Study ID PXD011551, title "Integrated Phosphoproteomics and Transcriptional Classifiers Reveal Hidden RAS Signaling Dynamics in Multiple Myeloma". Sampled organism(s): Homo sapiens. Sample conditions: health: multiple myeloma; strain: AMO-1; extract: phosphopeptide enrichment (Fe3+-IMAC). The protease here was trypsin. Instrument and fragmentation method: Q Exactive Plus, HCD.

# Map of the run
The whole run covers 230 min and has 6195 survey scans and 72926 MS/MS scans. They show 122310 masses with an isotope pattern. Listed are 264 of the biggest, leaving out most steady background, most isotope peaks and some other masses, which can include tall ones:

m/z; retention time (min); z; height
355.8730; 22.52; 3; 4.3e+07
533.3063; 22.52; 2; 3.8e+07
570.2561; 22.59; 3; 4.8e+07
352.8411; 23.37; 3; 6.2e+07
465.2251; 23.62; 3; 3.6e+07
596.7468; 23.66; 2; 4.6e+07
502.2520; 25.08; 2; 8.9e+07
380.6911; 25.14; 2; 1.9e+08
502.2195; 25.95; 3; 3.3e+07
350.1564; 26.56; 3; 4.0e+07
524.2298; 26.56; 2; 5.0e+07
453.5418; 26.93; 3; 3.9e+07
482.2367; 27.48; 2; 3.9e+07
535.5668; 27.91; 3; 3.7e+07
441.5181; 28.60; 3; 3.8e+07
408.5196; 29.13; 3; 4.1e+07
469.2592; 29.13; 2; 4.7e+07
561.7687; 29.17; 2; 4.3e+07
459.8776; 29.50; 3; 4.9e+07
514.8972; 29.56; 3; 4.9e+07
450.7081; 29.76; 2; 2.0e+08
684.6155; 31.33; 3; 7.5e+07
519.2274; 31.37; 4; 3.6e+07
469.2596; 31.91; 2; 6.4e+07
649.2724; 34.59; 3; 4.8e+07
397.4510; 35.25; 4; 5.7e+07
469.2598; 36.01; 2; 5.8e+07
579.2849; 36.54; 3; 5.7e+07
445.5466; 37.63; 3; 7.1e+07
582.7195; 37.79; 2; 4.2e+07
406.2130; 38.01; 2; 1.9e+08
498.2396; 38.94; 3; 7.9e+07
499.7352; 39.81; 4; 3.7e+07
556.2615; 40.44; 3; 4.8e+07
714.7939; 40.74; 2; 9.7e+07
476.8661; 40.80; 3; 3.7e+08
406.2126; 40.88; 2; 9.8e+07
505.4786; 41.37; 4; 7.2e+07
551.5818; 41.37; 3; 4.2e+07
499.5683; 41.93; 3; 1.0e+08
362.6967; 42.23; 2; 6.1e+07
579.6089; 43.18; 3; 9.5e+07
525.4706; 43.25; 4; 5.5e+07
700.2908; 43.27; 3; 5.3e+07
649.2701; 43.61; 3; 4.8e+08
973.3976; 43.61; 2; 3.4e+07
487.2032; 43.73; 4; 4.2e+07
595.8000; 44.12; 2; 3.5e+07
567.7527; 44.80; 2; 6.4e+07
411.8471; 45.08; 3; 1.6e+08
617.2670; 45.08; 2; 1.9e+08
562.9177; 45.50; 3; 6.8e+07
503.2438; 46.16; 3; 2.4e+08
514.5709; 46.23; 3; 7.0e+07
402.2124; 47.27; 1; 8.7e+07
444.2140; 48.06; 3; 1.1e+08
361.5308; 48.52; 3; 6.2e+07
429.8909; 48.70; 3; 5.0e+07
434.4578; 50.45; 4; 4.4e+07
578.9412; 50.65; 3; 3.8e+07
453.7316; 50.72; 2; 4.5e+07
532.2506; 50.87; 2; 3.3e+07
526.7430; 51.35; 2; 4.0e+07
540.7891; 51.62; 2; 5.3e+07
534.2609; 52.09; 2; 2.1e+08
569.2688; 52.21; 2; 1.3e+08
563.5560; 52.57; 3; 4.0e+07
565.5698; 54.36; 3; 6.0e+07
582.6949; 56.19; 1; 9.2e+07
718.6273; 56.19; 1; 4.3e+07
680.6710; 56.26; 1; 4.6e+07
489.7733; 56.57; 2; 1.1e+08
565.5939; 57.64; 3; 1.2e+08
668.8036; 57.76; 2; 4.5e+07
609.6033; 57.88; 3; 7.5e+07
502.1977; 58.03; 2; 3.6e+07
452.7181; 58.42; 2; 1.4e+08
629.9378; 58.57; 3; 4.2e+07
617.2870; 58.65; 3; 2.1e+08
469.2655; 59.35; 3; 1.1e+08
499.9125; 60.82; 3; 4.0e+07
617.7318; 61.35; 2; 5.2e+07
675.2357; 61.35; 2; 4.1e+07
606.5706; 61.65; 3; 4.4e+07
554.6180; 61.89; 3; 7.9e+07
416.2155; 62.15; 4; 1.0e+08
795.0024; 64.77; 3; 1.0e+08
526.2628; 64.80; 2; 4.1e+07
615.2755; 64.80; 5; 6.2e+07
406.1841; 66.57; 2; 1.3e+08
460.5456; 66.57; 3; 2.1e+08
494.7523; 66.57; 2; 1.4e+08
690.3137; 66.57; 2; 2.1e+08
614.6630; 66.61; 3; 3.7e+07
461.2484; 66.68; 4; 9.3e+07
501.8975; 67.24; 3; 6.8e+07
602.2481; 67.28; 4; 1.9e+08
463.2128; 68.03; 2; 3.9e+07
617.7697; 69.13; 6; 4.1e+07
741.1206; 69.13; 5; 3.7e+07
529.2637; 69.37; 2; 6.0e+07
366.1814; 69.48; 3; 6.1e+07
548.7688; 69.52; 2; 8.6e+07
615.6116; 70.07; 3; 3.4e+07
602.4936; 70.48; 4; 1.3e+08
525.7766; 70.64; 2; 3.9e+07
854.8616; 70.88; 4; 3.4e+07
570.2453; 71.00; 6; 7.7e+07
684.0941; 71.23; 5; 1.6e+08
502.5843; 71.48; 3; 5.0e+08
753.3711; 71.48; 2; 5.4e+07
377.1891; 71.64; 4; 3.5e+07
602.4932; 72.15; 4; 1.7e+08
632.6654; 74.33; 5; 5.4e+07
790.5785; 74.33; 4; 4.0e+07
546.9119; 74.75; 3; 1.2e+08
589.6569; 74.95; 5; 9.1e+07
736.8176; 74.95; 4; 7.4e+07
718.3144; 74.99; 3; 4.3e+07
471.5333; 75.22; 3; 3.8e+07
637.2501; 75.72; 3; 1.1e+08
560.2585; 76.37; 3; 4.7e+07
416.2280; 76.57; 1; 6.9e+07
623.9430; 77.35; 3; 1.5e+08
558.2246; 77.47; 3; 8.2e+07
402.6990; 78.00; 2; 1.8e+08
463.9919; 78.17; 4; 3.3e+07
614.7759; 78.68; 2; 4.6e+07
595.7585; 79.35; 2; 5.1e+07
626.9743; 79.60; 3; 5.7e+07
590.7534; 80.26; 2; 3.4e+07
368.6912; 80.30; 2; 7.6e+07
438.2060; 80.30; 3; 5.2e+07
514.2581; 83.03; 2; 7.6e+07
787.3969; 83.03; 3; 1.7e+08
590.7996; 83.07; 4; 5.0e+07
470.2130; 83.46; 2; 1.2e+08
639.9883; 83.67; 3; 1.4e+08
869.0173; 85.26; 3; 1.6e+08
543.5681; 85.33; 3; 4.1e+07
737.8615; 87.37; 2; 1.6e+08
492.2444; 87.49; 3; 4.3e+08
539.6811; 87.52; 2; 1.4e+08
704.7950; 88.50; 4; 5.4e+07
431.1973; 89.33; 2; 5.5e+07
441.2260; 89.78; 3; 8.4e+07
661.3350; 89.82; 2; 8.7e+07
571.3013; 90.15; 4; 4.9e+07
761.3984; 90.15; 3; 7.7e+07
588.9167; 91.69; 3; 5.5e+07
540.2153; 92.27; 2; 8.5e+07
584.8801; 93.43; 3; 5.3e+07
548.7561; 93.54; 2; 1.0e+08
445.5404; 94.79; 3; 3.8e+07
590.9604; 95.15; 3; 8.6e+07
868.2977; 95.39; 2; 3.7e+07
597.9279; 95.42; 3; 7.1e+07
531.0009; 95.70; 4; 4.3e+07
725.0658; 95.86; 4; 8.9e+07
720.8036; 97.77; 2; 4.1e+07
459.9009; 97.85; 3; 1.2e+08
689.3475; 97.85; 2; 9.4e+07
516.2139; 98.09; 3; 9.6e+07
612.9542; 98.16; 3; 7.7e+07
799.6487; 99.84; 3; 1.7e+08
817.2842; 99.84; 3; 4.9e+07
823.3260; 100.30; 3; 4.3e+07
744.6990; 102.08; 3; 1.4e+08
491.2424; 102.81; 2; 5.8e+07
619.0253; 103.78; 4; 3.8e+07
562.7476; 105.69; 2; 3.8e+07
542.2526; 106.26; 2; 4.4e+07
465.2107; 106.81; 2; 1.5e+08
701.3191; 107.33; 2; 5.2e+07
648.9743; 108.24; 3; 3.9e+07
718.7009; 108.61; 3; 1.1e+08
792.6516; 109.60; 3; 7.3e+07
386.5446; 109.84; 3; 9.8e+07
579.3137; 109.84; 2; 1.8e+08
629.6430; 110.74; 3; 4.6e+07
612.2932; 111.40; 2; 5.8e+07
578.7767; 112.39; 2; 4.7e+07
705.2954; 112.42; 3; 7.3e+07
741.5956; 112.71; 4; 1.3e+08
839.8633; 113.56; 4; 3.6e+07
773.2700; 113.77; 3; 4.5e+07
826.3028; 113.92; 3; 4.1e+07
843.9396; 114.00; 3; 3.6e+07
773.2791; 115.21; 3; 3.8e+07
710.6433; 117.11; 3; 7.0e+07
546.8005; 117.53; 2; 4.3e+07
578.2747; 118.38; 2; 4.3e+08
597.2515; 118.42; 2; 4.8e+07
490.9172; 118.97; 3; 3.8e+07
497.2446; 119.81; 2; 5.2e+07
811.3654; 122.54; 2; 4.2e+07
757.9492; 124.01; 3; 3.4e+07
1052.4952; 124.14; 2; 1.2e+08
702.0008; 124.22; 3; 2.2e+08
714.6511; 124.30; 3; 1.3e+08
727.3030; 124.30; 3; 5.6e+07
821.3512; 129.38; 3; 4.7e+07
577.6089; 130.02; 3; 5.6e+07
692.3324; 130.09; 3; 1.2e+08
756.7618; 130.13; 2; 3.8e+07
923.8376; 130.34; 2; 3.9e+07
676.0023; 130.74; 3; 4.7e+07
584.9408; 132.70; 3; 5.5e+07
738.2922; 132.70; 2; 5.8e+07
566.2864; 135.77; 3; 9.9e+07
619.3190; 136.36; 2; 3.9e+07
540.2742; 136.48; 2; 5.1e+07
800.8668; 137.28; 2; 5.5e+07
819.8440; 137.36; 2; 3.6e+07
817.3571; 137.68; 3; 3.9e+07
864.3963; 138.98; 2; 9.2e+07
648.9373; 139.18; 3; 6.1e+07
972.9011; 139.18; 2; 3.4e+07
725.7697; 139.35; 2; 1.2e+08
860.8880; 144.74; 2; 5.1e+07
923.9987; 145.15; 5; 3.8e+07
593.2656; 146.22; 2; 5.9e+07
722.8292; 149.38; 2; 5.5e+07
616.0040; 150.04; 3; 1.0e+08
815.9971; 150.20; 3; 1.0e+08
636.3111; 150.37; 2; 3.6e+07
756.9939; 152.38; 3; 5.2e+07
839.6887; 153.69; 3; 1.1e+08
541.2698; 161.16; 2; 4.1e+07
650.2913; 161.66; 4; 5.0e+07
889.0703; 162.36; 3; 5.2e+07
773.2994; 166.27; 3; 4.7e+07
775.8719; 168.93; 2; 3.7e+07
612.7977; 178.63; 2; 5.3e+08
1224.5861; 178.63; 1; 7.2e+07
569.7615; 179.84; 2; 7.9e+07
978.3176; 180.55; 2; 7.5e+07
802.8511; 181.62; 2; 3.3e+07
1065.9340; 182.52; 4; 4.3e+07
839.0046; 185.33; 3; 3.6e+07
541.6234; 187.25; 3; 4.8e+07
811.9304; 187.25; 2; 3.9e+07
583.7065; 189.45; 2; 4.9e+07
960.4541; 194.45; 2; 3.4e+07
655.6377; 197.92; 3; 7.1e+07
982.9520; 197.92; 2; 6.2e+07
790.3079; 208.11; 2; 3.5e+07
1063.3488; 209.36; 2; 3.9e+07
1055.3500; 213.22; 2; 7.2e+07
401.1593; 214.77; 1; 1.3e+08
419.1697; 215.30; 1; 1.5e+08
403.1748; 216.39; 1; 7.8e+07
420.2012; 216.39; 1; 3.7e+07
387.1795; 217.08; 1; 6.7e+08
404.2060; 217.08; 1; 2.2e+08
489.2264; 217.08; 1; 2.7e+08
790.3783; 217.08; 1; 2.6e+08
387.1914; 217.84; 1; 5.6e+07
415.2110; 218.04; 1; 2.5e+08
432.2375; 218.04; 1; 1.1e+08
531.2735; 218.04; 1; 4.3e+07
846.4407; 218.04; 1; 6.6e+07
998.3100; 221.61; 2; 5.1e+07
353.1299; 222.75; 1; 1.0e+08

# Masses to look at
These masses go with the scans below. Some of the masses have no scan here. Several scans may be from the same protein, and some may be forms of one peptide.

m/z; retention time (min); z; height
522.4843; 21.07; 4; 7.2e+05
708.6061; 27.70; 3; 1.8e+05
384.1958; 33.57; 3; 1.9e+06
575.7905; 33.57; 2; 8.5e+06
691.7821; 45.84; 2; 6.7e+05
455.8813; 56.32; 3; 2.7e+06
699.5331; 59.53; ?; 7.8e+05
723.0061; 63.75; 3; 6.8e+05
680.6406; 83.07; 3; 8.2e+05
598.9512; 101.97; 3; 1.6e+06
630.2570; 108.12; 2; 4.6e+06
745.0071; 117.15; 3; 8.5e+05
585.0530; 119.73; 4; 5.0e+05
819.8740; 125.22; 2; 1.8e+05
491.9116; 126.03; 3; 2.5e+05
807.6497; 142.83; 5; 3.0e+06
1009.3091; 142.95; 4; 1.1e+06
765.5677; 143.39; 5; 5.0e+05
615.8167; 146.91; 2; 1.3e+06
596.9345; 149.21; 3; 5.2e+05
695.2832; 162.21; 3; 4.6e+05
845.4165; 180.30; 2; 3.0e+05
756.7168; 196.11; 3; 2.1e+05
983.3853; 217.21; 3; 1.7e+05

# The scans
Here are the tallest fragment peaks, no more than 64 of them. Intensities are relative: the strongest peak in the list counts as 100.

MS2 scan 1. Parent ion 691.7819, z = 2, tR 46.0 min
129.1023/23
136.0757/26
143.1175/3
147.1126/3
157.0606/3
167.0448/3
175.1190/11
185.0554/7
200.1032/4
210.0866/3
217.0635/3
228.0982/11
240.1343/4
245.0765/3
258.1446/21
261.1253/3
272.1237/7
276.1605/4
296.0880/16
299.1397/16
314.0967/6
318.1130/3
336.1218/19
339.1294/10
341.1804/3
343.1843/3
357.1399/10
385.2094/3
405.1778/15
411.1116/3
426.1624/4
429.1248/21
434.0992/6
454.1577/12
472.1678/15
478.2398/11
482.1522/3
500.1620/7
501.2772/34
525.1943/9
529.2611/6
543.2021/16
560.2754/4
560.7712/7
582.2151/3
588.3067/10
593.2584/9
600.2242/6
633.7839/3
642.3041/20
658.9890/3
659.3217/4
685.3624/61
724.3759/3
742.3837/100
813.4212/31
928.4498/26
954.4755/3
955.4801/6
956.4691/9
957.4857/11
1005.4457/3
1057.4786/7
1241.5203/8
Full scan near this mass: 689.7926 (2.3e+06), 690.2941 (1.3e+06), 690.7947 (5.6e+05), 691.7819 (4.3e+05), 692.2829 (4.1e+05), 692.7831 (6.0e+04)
Fragment annotation:
175.1190 → y(1) +R
501.2772 → y(4) +PQT
588.3067 → y(5) +S
685.3624 → y(6) +P
343.1843 → y(6) 2+
742.3837 → y(7) +G
813.4212 → y(8) +A
928.4498 → y(9) +D
724.3759 → y(7)-H2O
228.0982 → b(3)-H3PO4
357.1399 → b(4)-H3PO4
472.1678 → b(5)-H3PO4
543.2021 → b(6)-H3PO4
600.2242 → b(7)-H3PO4
245.0765 → int. ED
Candidate: AS[Phospho]SEDAGPSPQTR
ID confidence: low
Alternatives: ASS[Phospho]EDAGPSPQTR [very low]
Too few site-determining ions to place the modification firmly.

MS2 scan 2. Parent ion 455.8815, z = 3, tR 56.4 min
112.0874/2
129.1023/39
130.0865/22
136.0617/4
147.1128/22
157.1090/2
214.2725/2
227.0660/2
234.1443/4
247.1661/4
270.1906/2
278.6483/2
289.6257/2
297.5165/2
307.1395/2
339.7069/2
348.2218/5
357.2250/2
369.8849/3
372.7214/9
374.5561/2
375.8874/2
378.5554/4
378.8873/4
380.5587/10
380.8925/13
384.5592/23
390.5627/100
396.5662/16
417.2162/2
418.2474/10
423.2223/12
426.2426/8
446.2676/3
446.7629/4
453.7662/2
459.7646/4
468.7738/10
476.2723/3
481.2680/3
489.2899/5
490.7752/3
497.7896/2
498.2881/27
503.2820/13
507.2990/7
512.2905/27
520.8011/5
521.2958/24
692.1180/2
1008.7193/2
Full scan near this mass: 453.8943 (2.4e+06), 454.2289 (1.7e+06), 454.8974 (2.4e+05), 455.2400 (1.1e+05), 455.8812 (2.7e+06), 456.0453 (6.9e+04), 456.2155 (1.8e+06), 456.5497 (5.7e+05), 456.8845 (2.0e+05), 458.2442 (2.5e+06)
Fragment annotation:
147.1128 → y(1) +K
234.1443 → y(2) +S
270.1906 → b(2) +RL
357.2250 → b(3) +S
129.1023 → y(1)-H2O
130.0865 → y(1)-NH3
372.7214 → y(7)-H3PO4 2+
426.2426 → b(4)-H3PO4
348.2218 → b(6)-H3PO4 2+
423.2223 → precursor-H3PO4 3+
112.0874 → imm. R-NH3
Candidate: RLSS[Phospho]LRAS[Phospho]TSK
ID confidence: medium
Alternatives: RLSS[Phospho]LRAST[Phospho]SK [very low]
Too few site-determining ions to place the modification firmly.

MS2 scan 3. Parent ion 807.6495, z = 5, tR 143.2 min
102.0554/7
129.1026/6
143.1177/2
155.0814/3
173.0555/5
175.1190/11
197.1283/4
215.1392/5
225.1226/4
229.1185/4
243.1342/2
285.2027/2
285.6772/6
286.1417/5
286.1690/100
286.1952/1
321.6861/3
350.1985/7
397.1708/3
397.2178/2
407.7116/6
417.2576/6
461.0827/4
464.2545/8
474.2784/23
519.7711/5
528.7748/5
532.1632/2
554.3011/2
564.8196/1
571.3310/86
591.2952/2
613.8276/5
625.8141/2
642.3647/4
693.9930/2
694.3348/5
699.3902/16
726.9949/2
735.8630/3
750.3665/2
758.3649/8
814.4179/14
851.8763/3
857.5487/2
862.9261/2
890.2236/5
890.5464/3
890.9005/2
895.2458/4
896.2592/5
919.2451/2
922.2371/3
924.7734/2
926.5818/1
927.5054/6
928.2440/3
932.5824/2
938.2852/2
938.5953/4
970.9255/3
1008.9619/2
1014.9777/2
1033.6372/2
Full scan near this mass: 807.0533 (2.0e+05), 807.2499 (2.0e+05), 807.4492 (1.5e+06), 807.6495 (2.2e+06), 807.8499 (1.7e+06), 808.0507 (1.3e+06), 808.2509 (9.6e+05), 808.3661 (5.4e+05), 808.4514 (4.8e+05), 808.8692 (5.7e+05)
Fragment annotation: none
Candidate: no peptide assigned

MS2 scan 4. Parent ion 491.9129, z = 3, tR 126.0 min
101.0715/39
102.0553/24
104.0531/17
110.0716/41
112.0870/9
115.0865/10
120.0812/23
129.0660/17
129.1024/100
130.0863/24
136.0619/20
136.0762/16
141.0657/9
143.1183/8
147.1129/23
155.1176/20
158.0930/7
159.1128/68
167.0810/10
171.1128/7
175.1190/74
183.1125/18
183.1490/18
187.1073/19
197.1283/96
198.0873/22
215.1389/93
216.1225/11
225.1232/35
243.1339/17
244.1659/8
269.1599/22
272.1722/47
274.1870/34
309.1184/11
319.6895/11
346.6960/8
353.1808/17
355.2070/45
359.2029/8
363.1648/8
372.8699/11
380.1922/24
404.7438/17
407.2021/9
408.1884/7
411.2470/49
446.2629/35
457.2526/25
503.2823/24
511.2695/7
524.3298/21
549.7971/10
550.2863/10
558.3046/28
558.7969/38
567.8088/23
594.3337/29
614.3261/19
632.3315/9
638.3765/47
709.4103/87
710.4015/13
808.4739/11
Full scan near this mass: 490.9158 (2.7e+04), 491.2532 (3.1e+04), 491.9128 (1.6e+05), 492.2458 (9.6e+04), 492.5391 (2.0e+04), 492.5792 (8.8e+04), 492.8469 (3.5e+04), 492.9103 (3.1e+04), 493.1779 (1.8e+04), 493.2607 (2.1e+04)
Fragment annotation:
175.1190 → y(1) +R
274.1870 → y(2) +V
411.2470 → y(3) +H
524.3298 → y(4) +L
638.3765 → y(5) +N
319.6895 → y(5) 2+
709.4103 → y(6) +A
355.2070 → y(6) 2+
808.4739 → y(7) +V
404.7438 → y(7) 2+
243.1339 → b(2) +EL
158.0930 → y(1)-NH3
346.6960 → y(6)-NH3 2+
446.2629 → y(8)-H3PO4 2+
503.2823 → y(9)-H3PO4 2+
225.1232 → b(2)-H2O
353.1808 → b(3)-H2O
102.0553 → a(1)
215.1389 → a(2)
143.1183 → int. VA-CO
171.1128 → int. VA
101.0715 → imm. Q
110.0716 → imm. H
112.0870 → imm. R-NH3
Candidate: ELQNT[Phospho]VANLHVR
ID confidence: high
Alternatives: none

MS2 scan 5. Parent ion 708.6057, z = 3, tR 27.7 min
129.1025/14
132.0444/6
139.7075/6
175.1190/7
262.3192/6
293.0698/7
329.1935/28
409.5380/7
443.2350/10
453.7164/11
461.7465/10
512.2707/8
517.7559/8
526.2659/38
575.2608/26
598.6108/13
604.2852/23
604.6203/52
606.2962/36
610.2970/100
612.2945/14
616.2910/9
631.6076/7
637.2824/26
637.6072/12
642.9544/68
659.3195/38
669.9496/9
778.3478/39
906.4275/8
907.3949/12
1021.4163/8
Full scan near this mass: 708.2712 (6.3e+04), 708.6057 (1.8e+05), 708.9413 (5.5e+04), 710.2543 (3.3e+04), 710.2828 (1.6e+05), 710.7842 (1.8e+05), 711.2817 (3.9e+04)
Fragment annotation: none
Candidate: no confident match

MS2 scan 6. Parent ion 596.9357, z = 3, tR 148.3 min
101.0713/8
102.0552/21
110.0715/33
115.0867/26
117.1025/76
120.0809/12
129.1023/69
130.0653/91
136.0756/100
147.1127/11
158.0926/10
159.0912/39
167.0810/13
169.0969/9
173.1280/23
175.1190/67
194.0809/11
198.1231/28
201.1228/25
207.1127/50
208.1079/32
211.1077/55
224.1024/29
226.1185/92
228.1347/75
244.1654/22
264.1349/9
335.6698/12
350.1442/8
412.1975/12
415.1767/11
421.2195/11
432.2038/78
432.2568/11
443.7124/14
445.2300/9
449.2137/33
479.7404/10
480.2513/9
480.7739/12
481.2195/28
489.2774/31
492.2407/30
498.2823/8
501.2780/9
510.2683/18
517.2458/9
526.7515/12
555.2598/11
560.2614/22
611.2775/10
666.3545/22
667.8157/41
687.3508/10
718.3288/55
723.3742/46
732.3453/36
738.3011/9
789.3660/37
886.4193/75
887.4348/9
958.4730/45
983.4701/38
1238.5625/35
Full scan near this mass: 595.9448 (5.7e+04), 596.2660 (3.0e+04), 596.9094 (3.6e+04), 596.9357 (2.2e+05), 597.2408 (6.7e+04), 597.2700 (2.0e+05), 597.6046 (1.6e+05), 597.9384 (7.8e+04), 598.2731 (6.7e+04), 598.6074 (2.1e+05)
Fragment annotation:
175.1190 → y(1) +R
432.2038 → y(3) +PC[Carbamidomethyl]
560.2614 → y(4) +Q
718.3288 → y(6) +GT
789.3660 → y(7) +A
886.4193 → y(8) +P
443.7124 → y(8) 2+
983.4701 → y(9) +P
492.2407 → y(9) 2+
228.1347 → b(2) +VQ
158.0926 → y(1)-NH3
415.1767 → y(3)-NH3
526.7515 → y(10)-H3PO4 2+
1238.5625 → y(11)-H3PO4
732.3453 → y(13)-H3PO4 2+
211.1077 → b(2)-NH3
226.1185 → int. PAG
412.1975 → int. PQW
101.0713 → imm. Q
159.0912 → imm. W
Candidate: VQPQWS[Phospho]PPAGTQPC[Carbamidomethyl]R
ID confidence: high
Alternatives: none

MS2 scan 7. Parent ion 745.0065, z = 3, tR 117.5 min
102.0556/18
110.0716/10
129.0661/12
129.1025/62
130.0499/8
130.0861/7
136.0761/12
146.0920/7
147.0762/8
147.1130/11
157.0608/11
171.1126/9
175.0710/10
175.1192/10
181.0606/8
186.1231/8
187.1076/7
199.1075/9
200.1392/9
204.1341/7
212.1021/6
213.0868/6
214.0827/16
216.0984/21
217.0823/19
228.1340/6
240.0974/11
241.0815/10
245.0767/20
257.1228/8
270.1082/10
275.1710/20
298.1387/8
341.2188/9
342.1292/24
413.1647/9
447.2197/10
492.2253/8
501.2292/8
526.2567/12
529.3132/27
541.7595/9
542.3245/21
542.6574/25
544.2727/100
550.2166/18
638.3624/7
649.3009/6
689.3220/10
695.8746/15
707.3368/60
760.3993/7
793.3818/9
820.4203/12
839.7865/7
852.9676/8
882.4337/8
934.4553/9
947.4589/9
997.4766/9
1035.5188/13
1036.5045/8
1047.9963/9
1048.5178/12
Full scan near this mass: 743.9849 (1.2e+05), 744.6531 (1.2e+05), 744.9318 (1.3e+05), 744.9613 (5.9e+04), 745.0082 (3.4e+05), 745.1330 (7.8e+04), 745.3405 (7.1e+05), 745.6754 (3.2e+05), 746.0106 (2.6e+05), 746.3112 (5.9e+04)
Fragment annotation:
147.1130 → y(1) +K
204.1341 → y(2) +G
275.1710 → y(3) +A
447.2197 → y(5) +GD
544.2727 → y(6) +P
707.3368 → y(7) +Y
820.4203 → y(8) +I
934.4553 → y(9) +N
1035.5188 → y(10) +T
245.0767 → b(2) +DE
550.2166 → b(10) 2+
129.1025 → y(1)-H2O
130.0861 → y(1)-NH3
186.1231 → y(2)-H2O
187.1076 → y(2)-NH3
526.2567 → y(6)-H2O
689.3220 → y(7)-H2O
413.1647 → b(4)-NH3
501.2292 → b(10)-H3PO4 2+
217.0823 → a(2)
129.0661 → int. AG
200.1392 → int. NI-CO
216.0984 → int. TN
228.1340 → int. NI
270.1082 → int. PGD
102.0556 → imm. E
136.0761 → imm. Y
Candidate: DEGKKTS[Phospho]ASDVTNIYPGDAGK
ID confidence: low
Alternatives: DEGKKTSAS[Phospho]DVTNIYPGDAGK [very low]; DEGKKT[Phospho]SASDVTNIYPGDAGK [very low]
Too few site-determining ions to place the modification firmly.

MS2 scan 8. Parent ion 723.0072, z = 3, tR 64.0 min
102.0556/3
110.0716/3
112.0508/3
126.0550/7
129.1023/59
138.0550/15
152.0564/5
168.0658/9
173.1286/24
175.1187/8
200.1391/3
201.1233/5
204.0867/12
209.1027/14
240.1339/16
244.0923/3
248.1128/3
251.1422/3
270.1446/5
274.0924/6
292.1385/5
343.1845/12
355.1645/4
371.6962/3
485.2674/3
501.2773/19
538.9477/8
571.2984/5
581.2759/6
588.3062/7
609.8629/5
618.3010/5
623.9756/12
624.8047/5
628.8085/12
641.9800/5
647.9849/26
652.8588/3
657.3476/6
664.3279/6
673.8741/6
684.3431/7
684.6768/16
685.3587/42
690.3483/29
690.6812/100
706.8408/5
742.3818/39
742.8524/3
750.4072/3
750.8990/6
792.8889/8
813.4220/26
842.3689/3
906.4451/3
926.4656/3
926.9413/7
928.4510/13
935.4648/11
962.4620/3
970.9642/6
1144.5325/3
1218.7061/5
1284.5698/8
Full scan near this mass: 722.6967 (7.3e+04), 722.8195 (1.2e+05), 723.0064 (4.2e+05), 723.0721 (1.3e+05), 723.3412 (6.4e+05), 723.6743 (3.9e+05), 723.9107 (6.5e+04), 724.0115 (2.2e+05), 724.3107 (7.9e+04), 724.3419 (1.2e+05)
Fragment annotation:
175.1187 → y(1) +R
501.2773 → y(4) +PQT
251.1422 → y(4) 2+
588.3062 → y(5) +S
685.3587 → y(6) +P
343.1845 → y(6) 2+
742.3818 → y(7) +G
371.6962 → y(7) 2+
813.4220 → y(8) +A
928.4510 → y(9) +D
1144.5325 → y(11) +SE
485.2674 → b(4)
657.3476 → b(6) +TA
1284.5698 → y(13)-H3PO4
706.8408 → y(14)-H3PO4 2+
792.8889 → y(16)-H3PO4 2+
906.4451 → y(18)-H3PO4 2+
970.9642 → y(19)-H3PO4 2+
240.1339 → b(2)-H2O
355.1645 → b(3)-NH3
571.2984 → b(11)-H3PO4 2+
628.8085 → b(12)-H3PO4 2+
664.3279 → b(13)-H3PO4 2+
690.3483 → precursor-H3PO4 3+
200.1391 → int. AK
244.0923 → int. EN
102.0556 → imm. E
Candidate: KENITAKAS[Phospho]SEDAGPSPQTR
ID confidence: medium
Alternatives: KENITAKASS[Phospho]EDAGPSPQTR [very low]
Too few site-determining ions to place the modification firmly.

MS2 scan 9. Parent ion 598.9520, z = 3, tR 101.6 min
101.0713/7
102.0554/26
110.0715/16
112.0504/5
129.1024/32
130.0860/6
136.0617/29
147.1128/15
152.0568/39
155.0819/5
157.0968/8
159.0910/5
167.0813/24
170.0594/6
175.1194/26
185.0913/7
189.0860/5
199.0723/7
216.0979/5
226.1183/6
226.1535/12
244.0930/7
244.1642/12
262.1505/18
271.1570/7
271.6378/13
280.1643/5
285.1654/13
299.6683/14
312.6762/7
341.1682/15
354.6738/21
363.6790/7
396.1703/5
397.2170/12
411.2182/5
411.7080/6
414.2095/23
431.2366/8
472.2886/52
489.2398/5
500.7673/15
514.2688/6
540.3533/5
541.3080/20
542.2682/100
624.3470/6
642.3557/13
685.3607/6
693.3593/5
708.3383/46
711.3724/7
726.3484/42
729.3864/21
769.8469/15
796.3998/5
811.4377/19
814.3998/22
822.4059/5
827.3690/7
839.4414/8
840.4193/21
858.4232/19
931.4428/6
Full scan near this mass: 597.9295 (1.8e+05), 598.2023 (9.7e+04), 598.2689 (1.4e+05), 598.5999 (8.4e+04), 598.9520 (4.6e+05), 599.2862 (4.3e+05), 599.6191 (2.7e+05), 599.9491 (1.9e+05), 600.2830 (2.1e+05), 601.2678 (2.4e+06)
Fragment annotation:
175.1194 → y(1) +R
262.1505 → y(2) +S
472.2886 → y(4) +PI
827.3690 → y(7) +STS[Phospho]
285.1654 → b(2) +RQ
414.2095 → b(3) +E
542.2682 → b(4) +Q
271.6378 → b(4) 2+
726.3484 → b(6) +PS
363.6790 → b(6) 2+
839.4414 → b(7) +I
541.3080 → y(5)-H3PO4
271.1570 → y(5)-H3PO4 2+
642.3557 → y(6)-H3PO4
729.3864 → y(7)-H3PO4
858.4232 → y(8)-H3PO4
708.3383 → b(6)-H2O
354.6738 → b(6)-H2O 2+
822.4059 → b(7)-NH3
411.2182 → b(7)-H2O 2+
411.7080 → b(7)-NH3 2+
811.4377 → a(7)
157.0968 → int. PS-CO
167.0813 → int. PS-H2O
185.0913 → int. PS
189.0860 → int. ST
226.1183 → int. QP
101.0713 → imm. Q
102.0554 → imm. E
Candidate: RQEQPSIESTS[Phospho]PISR
ID confidence: high
Alternatives: none

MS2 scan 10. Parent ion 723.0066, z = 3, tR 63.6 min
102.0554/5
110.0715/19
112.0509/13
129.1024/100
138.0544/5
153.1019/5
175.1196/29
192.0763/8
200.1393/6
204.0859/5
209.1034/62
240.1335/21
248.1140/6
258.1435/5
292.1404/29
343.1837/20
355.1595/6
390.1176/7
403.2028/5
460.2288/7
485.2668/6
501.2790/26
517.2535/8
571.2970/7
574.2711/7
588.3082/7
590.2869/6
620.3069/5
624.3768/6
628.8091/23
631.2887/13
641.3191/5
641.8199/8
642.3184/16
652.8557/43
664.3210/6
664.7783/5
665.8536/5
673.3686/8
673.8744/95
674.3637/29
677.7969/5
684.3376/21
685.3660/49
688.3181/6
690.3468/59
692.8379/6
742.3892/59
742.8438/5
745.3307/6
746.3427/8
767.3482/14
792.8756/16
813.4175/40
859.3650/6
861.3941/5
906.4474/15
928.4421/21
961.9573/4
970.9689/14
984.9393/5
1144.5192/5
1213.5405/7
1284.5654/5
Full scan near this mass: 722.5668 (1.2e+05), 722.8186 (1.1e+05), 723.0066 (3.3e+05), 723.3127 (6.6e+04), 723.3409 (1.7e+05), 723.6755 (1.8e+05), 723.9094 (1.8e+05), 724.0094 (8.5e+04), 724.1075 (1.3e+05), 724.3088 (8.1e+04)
Fragment annotation:
175.1196 → y(1) +R
501.2790 → y(4) +PQT
588.3082 → y(5) +S
685.3660 → y(6) +P
343.1837 → y(6) 2+
742.3892 → y(7) +G
813.4175 → y(8) +A
928.4421 → y(9) +D
1144.5192 → y(11) +SE
258.1435 → b(2) +KE
485.2668 → b(4) +NI
677.7969 → b(12) 2+
1213.5405 → y(12)-H3PO4
1284.5654 → y(13)-H3PO4
792.8756 → y(16)-H3PO4 2+
906.4474 → y(18)-H3PO4 2+
970.9689 → y(19)-H3PO4 2+
240.1335 → b(2)-H2O
355.1595 → b(3)-NH3
571.2970 → b(11)-H3PO4 2+
628.8091 → b(12)-H3PO4 2+
664.3210 → b(13)-H3PO4 2+
692.8379 → b(14)-H3PO4 2+
690.3468 → precursor-H3PO4 3+
200.1393 → int. AK
102.0554 → imm. E
Candidate: KENITAKAS[Phospho]SEDAGPSPQTR
ID confidence: medium
Alternatives: KENIT[Phospho]AKASSEDAGPSPQTR [very low]; KENITAKASS[Phospho]EDAGPSPQTR [very low]
Too few site-determining ions to place the modification firmly.

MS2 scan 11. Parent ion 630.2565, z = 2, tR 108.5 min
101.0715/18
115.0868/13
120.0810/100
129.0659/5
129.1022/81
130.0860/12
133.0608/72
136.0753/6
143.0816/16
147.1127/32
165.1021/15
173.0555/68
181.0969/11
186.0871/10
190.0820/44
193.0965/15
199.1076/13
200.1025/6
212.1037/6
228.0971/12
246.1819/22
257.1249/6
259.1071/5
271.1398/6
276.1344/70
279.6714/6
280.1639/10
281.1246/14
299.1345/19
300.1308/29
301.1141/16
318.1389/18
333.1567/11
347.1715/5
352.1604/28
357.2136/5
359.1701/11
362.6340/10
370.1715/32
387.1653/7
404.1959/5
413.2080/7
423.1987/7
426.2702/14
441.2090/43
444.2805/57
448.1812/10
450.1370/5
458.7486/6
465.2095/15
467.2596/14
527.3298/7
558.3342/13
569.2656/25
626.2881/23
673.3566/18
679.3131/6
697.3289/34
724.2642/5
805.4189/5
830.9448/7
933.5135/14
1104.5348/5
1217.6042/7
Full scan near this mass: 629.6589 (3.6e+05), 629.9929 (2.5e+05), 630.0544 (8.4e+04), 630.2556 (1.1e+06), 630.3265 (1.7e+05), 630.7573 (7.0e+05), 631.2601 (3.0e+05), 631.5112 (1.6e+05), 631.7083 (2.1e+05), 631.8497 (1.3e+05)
Fragment annotation:
133.0608 → y(1) +N
190.0820 → y(2) +G
318.1389 → y(3) +Q
465.2095 → y(4) +F
143.0816 → b(2) +AA
724.2642 → b(8)
173.0555 → y(2)-NH3
300.1308 → y(3)-H2O
301.1141 → y(3)-NH3
448.1812 → y(4)-NH3
212.1037 → b(3)-H3PO4
299.1345 → b(4)-H3PO4
370.1715 → b(5)-H3PO4
450.1370 → b(5)-H2O
441.2090 → b(6)-H3PO4
569.2656 → b(7)-H3PO4
626.2881 → b(8)-H3PO4
697.3289 → b(9)-H3PO4
115.0868 → a(2)
129.0659 → int. GA
186.0871 → int. QG
200.1025 → int. AQ
257.1249 → int. AQG
271.1398 → int. AAQ
276.1344 → int. FQ
333.1567 → int. FQG
347.1715 → int. AFQ
404.1959 → int. QGAF
101.0715 → imm. Q
120.0810 → imm. F
Candidate: AAS[Phospho]SAAQGAFQGN
ID confidence: medium
Alternatives: AASS[Phospho]AAQGAFQGN [very low]
Too few site-determining ions to place the modification firmly.

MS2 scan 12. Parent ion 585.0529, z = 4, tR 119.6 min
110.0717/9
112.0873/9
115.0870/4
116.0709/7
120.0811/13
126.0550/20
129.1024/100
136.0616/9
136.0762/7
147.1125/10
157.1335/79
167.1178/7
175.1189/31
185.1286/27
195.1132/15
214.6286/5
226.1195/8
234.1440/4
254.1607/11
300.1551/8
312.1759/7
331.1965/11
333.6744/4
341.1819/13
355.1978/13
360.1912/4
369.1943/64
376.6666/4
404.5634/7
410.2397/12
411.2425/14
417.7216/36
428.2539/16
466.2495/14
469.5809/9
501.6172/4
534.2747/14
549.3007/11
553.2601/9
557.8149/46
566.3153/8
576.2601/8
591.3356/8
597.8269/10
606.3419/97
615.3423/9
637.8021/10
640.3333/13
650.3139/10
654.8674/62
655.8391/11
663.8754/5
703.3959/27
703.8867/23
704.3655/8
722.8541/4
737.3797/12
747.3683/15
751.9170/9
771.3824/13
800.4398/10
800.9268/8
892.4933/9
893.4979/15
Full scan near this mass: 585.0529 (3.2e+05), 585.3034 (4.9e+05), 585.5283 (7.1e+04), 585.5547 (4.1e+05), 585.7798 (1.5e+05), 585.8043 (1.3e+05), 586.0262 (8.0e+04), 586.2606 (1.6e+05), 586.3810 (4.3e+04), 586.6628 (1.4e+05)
Fragment annotation:
175.1189 → y(1) +R
312.1759 → y(2) +H
534.2747 → y(14) 3+
185.1286 → b(2) +AL
300.1551 → b(3) +D
640.3333 → b(6) +DKP
737.3797 → b(7) +P
369.1943 → b(7) 2+
417.7216 → b(8) 2+ +P
466.2495 → b(9) 2+ +P
591.3356 → y(5)-H3PO4
557.8149 → y(10)-H3PO4 2+
606.3419 → y(11)-H3PO4 2+
654.8674 → y(12)-H3PO4 2+
703.3959 → y(13)-H3PO4 2+
751.9170 → y(14)-H3PO4 2+
800.4398 → y(15)-H3PO4 2+
167.1178 → b(2)-H2O
360.1912 → b(7)-H2O 2+
157.1335 → a(2)
195.1132 → int. PP
254.1607 → int. RP
341.1819 → int. DKP
110.0717 → imm. H
112.0873 → imm. R-NH3
Candidate: ALDDKPPPPPPPVGNRPS[Phospho]IHR
ID confidence: high
Alternatives: none

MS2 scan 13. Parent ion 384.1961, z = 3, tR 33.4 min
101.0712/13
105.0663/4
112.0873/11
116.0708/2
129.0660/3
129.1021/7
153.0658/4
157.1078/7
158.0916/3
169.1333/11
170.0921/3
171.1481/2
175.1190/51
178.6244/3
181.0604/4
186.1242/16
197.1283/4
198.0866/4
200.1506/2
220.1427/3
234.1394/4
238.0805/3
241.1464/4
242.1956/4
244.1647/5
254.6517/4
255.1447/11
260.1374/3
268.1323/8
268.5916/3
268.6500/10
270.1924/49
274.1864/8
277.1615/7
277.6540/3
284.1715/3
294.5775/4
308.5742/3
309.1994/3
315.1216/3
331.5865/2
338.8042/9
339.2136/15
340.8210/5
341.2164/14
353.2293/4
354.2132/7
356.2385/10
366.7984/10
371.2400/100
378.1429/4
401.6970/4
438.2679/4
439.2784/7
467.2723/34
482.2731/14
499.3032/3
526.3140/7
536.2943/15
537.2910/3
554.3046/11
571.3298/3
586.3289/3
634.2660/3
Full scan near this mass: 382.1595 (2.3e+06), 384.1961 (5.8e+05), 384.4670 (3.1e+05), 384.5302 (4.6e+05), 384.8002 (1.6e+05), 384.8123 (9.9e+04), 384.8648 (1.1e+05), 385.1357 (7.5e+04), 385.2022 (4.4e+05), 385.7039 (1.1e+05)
Fragment annotation:
175.1190 → y(1) +R
274.1864 → y(2) +V
371.2400 → y(3) +P
186.1242 → y(3) 2+
499.3032 → y(4) +Q
586.3289 → y(5) +S
270.1924 → b(2) +RI
157.1078 → y(1)-H2O
158.0916 → y(1)-NH3
353.2293 → y(3)-H2O
354.2132 → y(3)-NH3
482.2731 → y(4)-NH3
339.2136 → b(3)-H3PO4
467.2723 → b(4)-H3PO4
234.1394 → b(4)-H3PO4 2+
554.3046 → b(5)-H3PO4
634.2660 → b(5)-H2O
277.6540 → b(5)-H3PO4 2+
242.1956 → a(2)
169.1333 → int. PV-CO
197.1283 → int. PV
101.0712 → imm. Q
112.0873 → imm. R-NH3
Candidate: RIS[Phospho]QSQPVR
ID confidence: high
Alternatives: none

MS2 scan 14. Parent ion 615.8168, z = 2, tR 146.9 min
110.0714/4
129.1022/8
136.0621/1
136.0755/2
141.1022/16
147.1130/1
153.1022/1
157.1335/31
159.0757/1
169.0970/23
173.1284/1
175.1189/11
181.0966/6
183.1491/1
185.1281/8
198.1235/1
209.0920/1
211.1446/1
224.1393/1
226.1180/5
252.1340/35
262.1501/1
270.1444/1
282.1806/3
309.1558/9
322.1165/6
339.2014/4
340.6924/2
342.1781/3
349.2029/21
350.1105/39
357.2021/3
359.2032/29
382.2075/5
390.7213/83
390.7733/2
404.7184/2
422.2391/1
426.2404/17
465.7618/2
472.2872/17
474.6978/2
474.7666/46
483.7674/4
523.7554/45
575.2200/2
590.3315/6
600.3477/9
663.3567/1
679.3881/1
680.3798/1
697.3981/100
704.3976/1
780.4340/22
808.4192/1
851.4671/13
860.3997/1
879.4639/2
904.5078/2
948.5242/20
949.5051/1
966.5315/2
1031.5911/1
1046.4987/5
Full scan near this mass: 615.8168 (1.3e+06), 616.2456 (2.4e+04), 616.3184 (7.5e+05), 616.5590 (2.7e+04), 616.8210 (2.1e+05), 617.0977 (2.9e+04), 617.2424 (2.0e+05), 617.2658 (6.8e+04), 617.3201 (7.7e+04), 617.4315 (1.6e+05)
Fragment annotation:
175.1189 → y(1) +R
262.1501 → y(2) +S
359.2032 → y(3) +P
472.2872 → y(4) +L
600.3477 → y(5) +Q
697.3981 → y(6) +P
349.2029 → y(6) 2+
1046.4987 → y(9) +PAT[Phospho]
523.7554 → y(9) 2+
185.1281 → b(2) +AL
282.1806 → b(3) +P
342.1781 → y(3)-NH3
679.3881 → y(6)-H2O
340.6924 → y(6)-NH3 2+
780.4340 → y(7)-H3PO4
860.3997 → y(7)-H2O
390.7213 → y(7)-H3PO4 2+
851.4671 → y(8)-H3PO4
426.2404 → y(8)-H3PO4 2+
948.5242 → y(9)-H3PO4
474.7666 → y(9)-H3PO4 2+
157.1335 → a(2)
141.1022 → int. PA-CO
169.0970 → int. PA
183.1491 → int. LP-CO
198.1235 → int. PQ-CO
211.1446 → int. LP
226.1180 → int. PQ
339.2014 → int. PQL
350.1105 → int. PAT[Phospho]
575.2200 → int. PAT[Phospho]PQ
Candidate: ALPAT[Phospho]PQLPSR
ID confidence: high
Alternatives: none

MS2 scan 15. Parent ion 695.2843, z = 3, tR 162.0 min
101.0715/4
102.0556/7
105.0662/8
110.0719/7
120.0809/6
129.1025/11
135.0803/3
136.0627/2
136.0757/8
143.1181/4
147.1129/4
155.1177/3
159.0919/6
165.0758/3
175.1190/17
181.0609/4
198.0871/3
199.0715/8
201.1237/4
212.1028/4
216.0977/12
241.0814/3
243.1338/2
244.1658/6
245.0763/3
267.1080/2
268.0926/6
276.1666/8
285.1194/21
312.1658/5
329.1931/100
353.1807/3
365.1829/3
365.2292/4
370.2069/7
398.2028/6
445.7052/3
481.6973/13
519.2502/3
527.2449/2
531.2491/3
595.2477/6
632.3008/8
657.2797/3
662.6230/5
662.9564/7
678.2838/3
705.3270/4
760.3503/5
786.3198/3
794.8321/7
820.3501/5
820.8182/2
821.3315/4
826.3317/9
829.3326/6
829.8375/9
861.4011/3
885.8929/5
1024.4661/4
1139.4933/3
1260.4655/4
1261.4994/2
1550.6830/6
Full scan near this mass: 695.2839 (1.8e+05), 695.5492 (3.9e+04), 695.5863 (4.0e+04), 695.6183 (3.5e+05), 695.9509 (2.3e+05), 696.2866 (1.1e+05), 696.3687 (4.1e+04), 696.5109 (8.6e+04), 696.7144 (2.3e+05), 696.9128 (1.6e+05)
Fragment annotation: none
Candidate: unidentified

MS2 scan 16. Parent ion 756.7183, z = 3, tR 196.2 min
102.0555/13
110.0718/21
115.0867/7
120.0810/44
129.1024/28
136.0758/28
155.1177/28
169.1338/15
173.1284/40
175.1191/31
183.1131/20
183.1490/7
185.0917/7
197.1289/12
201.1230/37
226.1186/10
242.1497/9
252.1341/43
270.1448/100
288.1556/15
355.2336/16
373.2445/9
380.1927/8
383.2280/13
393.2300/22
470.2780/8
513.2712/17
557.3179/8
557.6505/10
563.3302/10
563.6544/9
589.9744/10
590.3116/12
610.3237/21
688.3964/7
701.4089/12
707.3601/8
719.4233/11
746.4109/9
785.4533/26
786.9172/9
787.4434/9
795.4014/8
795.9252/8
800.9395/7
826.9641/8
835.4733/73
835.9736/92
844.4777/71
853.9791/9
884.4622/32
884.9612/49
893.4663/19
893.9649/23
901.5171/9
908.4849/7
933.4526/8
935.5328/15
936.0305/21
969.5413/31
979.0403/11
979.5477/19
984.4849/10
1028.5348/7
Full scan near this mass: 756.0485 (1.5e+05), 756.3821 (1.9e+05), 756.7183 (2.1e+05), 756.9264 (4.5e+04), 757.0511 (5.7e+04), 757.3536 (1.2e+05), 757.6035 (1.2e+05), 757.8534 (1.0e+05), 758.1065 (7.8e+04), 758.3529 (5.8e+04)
Fragment annotation:
175.1191 → y(1) +R
688.3964 → y(6)
785.4533 → y(7) +P
393.2300 → y(7) 2+
969.5413 → y(9) +PS
795.4014 → y(14) 2+
893.4663 → y(16) 2+ +PV
201.1230 → b(2) +IS
746.4109 → y(14)-H3PO4 2+
844.4777 → y(16)-H3PO4 2+
884.4622 → y(16)-H2O 2+
884.9612 → y(16)-NH3 2+
183.1131 → b(2)-H2O
270.1448 → b(3)-H3PO4
383.2280 → b(4)-H3PO4
173.1284 → a(2)
102.0555 → imm. E
893.9649 → y(16) 2+ iso1
Candidate: ISS[Phospho]LPVSRPIS[Phospho]PSPSAILER isolated at M+2
ID confidence: low
Alternatives: IS[Phospho]SLPVSRPIS[Phospho]PSPSAILER isolated at M+2 [very low]; ISSLPVS[Phospho]RPIS[Phospho]PSPSAILER isolated at M+2 [very low]
Too few site-determining ions to place the modification firmly.

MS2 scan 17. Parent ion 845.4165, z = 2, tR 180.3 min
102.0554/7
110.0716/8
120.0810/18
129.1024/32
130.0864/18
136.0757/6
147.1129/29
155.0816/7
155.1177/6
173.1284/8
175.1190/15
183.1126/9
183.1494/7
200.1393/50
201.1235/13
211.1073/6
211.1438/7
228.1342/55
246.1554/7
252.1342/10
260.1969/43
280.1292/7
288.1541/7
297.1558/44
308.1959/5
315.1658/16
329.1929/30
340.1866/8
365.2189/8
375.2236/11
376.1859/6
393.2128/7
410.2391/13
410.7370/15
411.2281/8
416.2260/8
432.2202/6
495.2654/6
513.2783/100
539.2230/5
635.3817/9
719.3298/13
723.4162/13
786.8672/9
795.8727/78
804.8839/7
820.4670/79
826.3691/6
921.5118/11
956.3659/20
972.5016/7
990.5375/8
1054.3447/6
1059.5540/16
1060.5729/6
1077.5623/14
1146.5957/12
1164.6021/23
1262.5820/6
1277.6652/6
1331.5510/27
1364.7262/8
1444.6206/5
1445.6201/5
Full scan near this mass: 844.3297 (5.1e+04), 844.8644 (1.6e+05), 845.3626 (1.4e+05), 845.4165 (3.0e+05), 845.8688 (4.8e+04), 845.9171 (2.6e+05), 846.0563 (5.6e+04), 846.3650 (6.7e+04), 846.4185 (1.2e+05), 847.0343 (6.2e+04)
Fragment annotation:
175.1190 → y(1) +R
329.1929 → y(3) +PG
416.2260 → y(4) +S
513.2783 → y(5) +P
723.4162 → y(7) +PL
820.4670 → y(8) +P
410.7370 → y(8) 2+
921.5118 → y(9) +T
1262.5820 → y(12) +SSS[Phospho]
228.1342 → b(2) +NL
315.1658 → b(3) +S
495.2654 → y(5)-H2O
990.5375 → y(10)-H3PO4
1077.5623 → y(11)-H3PO4
1164.6021 → y(12)-H3PO4
1364.7262 → y(14)-H3PO4
211.1073 → b(2)-NH3
297.1558 → b(3)-H2O
410.2391 → b(4)-H2O
411.2281 → b(4)-NH3
200.1393 → a(2)
155.0816 → int. PG
173.1284 → int. LS-CO
183.1126 → int. LS-H2O
183.1494 → int. PL-CO
201.1235 → int. LS
211.1438 → int. PL
288.1541 → int. SLS
308.1959 → int. PPL
Candidate: NLSLSSS[Phospho]TPPLPSPGR
ID confidence: medium
Alternatives: NLSLSS[Phospho]STPPLPSPGR [very low]
Too few site-determining ions to place the modification firmly.

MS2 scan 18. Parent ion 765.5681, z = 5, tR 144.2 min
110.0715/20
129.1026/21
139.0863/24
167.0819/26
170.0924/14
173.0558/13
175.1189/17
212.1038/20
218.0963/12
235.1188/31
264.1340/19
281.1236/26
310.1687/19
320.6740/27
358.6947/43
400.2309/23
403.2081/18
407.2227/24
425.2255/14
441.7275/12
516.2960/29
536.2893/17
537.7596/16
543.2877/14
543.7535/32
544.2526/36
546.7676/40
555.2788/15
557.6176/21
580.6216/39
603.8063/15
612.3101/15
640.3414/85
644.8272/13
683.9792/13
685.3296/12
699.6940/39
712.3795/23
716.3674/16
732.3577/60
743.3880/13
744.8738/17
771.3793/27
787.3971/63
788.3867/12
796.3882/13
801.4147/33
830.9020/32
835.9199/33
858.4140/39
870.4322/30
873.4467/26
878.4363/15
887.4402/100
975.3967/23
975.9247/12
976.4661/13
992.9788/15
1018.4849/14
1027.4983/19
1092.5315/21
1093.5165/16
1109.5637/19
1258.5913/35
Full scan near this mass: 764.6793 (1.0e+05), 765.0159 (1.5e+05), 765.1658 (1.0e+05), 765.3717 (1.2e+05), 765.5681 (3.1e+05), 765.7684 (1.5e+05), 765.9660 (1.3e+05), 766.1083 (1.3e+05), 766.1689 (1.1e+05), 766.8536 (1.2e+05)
Fragment annotation:
175.1189 → y(1) +R
543.2877 → y(5)
640.3414 → y(6) +P
320.6740 → y(6) 2+
771.3793 → y(7) +M
858.4140 → y(8) +S
1092.5315 → y(10) +PH
546.7676 → y(10) 2+
644.8272 → y(12) 2+ +PV
787.3971 → y(15) 2+ +PST
835.9199 → y(16) 2+ +P
557.6176 → y(16) 3+
173.0558 → b(2) +GD
1258.5913 → b(14)
830.9020 → b(18) 2+
887.4402 → b(19) 2+ +I
537.7596 → y(10)-H2O 2+
870.4322 → y(17)-H3PO4 2+
878.4363 → b(19)-H2O 2+
1027.4983 → b(22)-H3PO4 2+
212.1038 → int. PN
235.1188 → int. HP
403.2081 → int. AHPP
516.2960 → int. PPHAI
110.0715 → imm. H
Candidate: GDGPGAPRPGSTAHPPHAIPNS[Phospho]PPSTPVPHSMPPSPSR isolated at M+2
ID confidence: fairly high
Alternatives: none

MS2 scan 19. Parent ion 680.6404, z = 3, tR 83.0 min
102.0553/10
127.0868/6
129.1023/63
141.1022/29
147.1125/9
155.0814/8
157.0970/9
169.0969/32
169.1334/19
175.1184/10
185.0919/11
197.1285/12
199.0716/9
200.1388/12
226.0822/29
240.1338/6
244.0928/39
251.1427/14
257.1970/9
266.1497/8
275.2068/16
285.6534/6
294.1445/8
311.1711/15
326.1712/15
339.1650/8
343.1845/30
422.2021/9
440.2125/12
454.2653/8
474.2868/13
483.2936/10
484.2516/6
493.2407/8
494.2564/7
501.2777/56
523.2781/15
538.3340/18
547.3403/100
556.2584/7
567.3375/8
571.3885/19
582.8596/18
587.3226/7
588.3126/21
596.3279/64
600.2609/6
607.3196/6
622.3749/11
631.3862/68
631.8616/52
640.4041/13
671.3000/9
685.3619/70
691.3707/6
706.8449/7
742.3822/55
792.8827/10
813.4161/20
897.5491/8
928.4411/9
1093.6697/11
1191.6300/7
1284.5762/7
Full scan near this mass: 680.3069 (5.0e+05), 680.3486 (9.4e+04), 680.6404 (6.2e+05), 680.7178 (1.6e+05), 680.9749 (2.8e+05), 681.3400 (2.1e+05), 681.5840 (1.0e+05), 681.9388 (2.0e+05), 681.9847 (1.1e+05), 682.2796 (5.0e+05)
Fragment annotation:
175.1184 → y(1) +R
501.2777 → y(4) +PQT
251.1427 → y(4) 2+
588.3126 → y(5) +S
685.3619 → y(6) +P
343.1845 → y(6) 2+
742.3822 → y(7) +G
813.4161 → y(8) +A
928.4411 → y(9) +D
244.0928 → b(2) +EN
484.2516 → y(4)-NH3
285.6534 → y(5)-H2O 2+
1284.5762 → y(13)-H3PO4
706.8449 → y(14)-H3PO4 2+
792.8827 → y(16)-H3PO4 2+
226.0822 → b(2)-H2O
339.1650 → b(3)-H2O
440.2125 → b(4)-H2O
102.0553 → a(1)
Candidate: ENITAKAS[Phospho]SEDAGPSPQTR isolated at M+1
ID confidence: low
Alternatives: ENITAKASS[Phospho]EDAGPSPQTR isolated at M+1 [low]
Too few site-determining ions to place the modification firmly.

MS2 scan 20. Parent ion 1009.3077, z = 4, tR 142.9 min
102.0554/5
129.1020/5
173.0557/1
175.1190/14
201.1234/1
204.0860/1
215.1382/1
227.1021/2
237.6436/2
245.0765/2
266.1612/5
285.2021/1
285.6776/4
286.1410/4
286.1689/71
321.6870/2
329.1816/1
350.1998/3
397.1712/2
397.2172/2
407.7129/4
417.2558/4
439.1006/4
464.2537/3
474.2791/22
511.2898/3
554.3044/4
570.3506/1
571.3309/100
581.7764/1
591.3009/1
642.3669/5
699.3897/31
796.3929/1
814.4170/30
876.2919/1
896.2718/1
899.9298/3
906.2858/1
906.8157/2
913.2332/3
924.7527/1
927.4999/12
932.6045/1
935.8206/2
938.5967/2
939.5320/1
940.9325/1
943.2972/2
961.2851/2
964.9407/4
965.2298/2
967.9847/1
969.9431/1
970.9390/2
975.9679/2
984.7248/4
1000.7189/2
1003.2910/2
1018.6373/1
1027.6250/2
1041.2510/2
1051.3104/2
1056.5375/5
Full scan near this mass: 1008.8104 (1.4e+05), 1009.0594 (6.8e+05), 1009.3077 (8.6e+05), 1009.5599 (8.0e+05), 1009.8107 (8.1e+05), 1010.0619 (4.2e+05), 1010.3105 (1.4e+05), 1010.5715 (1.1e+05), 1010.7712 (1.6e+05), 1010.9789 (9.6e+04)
Fragment annotation: none
Candidate: unassigned

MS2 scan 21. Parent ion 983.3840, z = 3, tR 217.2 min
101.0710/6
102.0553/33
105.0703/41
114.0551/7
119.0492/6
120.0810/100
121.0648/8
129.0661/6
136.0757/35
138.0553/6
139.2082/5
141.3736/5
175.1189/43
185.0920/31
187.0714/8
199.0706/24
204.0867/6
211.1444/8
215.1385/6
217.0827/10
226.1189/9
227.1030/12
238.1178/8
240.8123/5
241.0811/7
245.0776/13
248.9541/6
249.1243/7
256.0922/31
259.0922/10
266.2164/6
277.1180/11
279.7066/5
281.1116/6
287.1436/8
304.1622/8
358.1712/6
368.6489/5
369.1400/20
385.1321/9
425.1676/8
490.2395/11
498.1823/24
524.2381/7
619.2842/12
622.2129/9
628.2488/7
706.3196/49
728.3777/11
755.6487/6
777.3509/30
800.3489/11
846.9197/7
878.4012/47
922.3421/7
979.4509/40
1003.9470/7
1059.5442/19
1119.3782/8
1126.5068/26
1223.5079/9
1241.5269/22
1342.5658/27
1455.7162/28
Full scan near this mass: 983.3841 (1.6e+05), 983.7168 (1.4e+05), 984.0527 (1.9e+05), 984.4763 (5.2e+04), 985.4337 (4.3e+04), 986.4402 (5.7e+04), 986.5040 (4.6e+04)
Fragment annotation:
175.1189 → y(1) +R
304.1622 → y(2) +E
490.2395 → y(3) +W
619.2842 → y(4) +E
706.3196 → y(5) +S
777.3509 → y(6) +A
878.4012 → y(7) +T
979.4509 → y(8) +T
1126.5068 → y(9) +F
1241.5269 → y(10) +D
114.0551 → b(1) +[Acetyl]-A
185.0920 → b(2) +A
369.1400 → b(4)-H3PO4
498.1823 → b(5)-H3PO4
1119.3782 → b(10)-H3PO4
187.0714 → int. AD
199.0706 → int. TD-H2O
215.1385 → int. IT
217.0827 → int. TD
227.1030 → int. EP
249.1243 → int. FT
277.1180 → int. FE
622.2129 → int. PES[Phospho]EV
102.0553 → imm. E
120.0810 → imm. F
Candidate: [Acetyl]-AADS[Phospho]EPES[Phospho]EVFEITDFTTASEWER
ID confidence: medium
Alternatives: [Acetyl]-AADS[Phospho]EPESEVFEIT[Phospho]DFTTASEWER [very low]
Too few site-determining ions to place the modification firmly.

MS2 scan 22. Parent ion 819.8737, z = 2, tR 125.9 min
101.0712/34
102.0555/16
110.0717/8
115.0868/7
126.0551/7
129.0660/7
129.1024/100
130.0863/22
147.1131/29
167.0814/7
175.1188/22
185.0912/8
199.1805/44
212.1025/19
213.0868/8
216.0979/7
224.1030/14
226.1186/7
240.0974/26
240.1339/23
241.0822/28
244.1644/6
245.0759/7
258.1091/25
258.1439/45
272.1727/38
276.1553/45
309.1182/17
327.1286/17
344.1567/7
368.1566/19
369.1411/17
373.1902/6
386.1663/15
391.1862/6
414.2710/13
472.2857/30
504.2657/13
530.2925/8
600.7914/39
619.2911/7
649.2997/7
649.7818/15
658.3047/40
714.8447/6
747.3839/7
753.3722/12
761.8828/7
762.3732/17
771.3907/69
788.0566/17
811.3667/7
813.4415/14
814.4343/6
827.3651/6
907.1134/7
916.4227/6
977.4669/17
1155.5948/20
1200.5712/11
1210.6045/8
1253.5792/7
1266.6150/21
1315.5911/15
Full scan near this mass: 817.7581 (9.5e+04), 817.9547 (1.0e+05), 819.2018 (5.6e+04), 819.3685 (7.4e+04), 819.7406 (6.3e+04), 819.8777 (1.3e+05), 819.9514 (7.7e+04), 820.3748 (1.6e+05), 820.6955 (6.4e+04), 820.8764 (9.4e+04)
Fragment annotation:
175.1188 → y(1) +R
472.2857 → y(4) +PIS
827.3651 → y(7) +STS[Phospho]
1253.5792 → y(11)
258.1091 → b(2) +QE
386.1663 → b(3) +Q
1155.5948 → y(11)-H3PO4
240.0974 → b(2)-H2O
241.0822 → b(2)-NH3
368.1566 → b(3)-H2O
369.1411 → b(3)-NH3
101.0712 → a(1)
811.3667 → precursor-NH3 2+
102.0555 → imm. E
Candidate: QEQPSIESTS[Phospho]PISR
ID confidence: low
Alternatives: QEQPSIES[Phospho]TSPISR [low]; QEQPSIEST[Phospho]SPISR [very low]
Too few site-determining ions to place the modification firmly.

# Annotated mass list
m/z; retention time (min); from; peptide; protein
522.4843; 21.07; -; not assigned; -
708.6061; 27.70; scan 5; not assigned; -
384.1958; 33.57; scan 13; RIS[Phospho]QSQPVR; UBR5
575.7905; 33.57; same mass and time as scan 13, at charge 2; RIS[Phospho]QSQPVR; UBR5
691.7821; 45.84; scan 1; AS[Phospho]SEDAGPSPQTR (site uncertain); KIAA1217
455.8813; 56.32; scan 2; RLSS[Phospho]LRAS[Phospho]TSK (site uncertain); RPS6
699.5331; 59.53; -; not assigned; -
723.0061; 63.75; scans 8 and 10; KENITAKAS[Phospho]SEDAGPSPQTR (site uncertain); KIAA1217
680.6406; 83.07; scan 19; ENITAKAS[Phospho]SEDAGPSPQTR isolated at M+1 (site uncertain); KIAA1217
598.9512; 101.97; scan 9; RQEQPSIESTS[Phospho]PISR; KIAA1217
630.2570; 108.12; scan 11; AAS[Phospho]SAAQGAFQGN (site uncertain); SCAMP2
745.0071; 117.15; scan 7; DEGKKTS[Phospho]ASDVTNIYPGDAGK (site uncertain); RAB3GAP1
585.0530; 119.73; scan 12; ALDDKPPPPPPPVGNRPS[Phospho]IHR; WIPF1
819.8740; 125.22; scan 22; QEQPSIESTS[Phospho]PISR (site uncertain); KIAA1217
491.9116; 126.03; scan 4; ELQNT[Phospho]VANLHVR; SCAMP2
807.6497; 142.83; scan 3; not assigned; -
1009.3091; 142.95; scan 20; not assigned; -
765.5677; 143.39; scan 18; GDGPGAPRPGSTAHPPHAIPNS[Phospho]PPSTPVPHSMPPSPSR isolated at M+2; KIAA1217
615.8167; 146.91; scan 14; ALPAT[Phospho]PQLPSR; WIPF1
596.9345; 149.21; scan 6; VQPQWS[Phospho]PPAGTQPC[Carbamidomethyl]R; CARS1 (or a close relative)
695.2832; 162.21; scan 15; not assigned; -
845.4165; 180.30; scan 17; NLSLSSS[Phospho]TPPLPSPGR (site uncertain); WIPF1
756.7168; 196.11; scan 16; ISS[Phospho]LPVSRPIS[Phospho]PSPSAILER isolated at M+2 (only a guess); KIAA1217, if the peptide is right
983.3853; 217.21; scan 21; [Acetyl]-AADS[Phospho]EPES[Phospho]EVFEITDFTTASEWER (site uncertain); RAB3GAP1

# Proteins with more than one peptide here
- Scans 1, 8, 9, 10, 18, 19 and 22: 6 peptides of Sickle tail protein homolog (KIAA1217, Q5T5P2). These scans cover residues 292-329, 1076-1095 and 1640-1654 of its 1943 residues. Scan 16 may belong here too.
- Scans 4 and 11: 2 peptides of Secretory carrier-associated membrane protein 2 (SCAMP2, O15127). These scans cover residues 105-116 and 317-329 of its 329 residues.
- Scans 7 and 21: 2 peptides of Rab3 GTPase-activating protein catalytic subunit (RAB3GAP1, Q15042). These scans cover residues 2-25 and 531-551 of its 981 residues.
- Scans 12, 14 and 17: 3 peptides of WAS/WASL-interacting protein family member 1 (WIPF1, O43516). These scans cover residues 259-279, 338-353 and 394-404 of its 503 residues.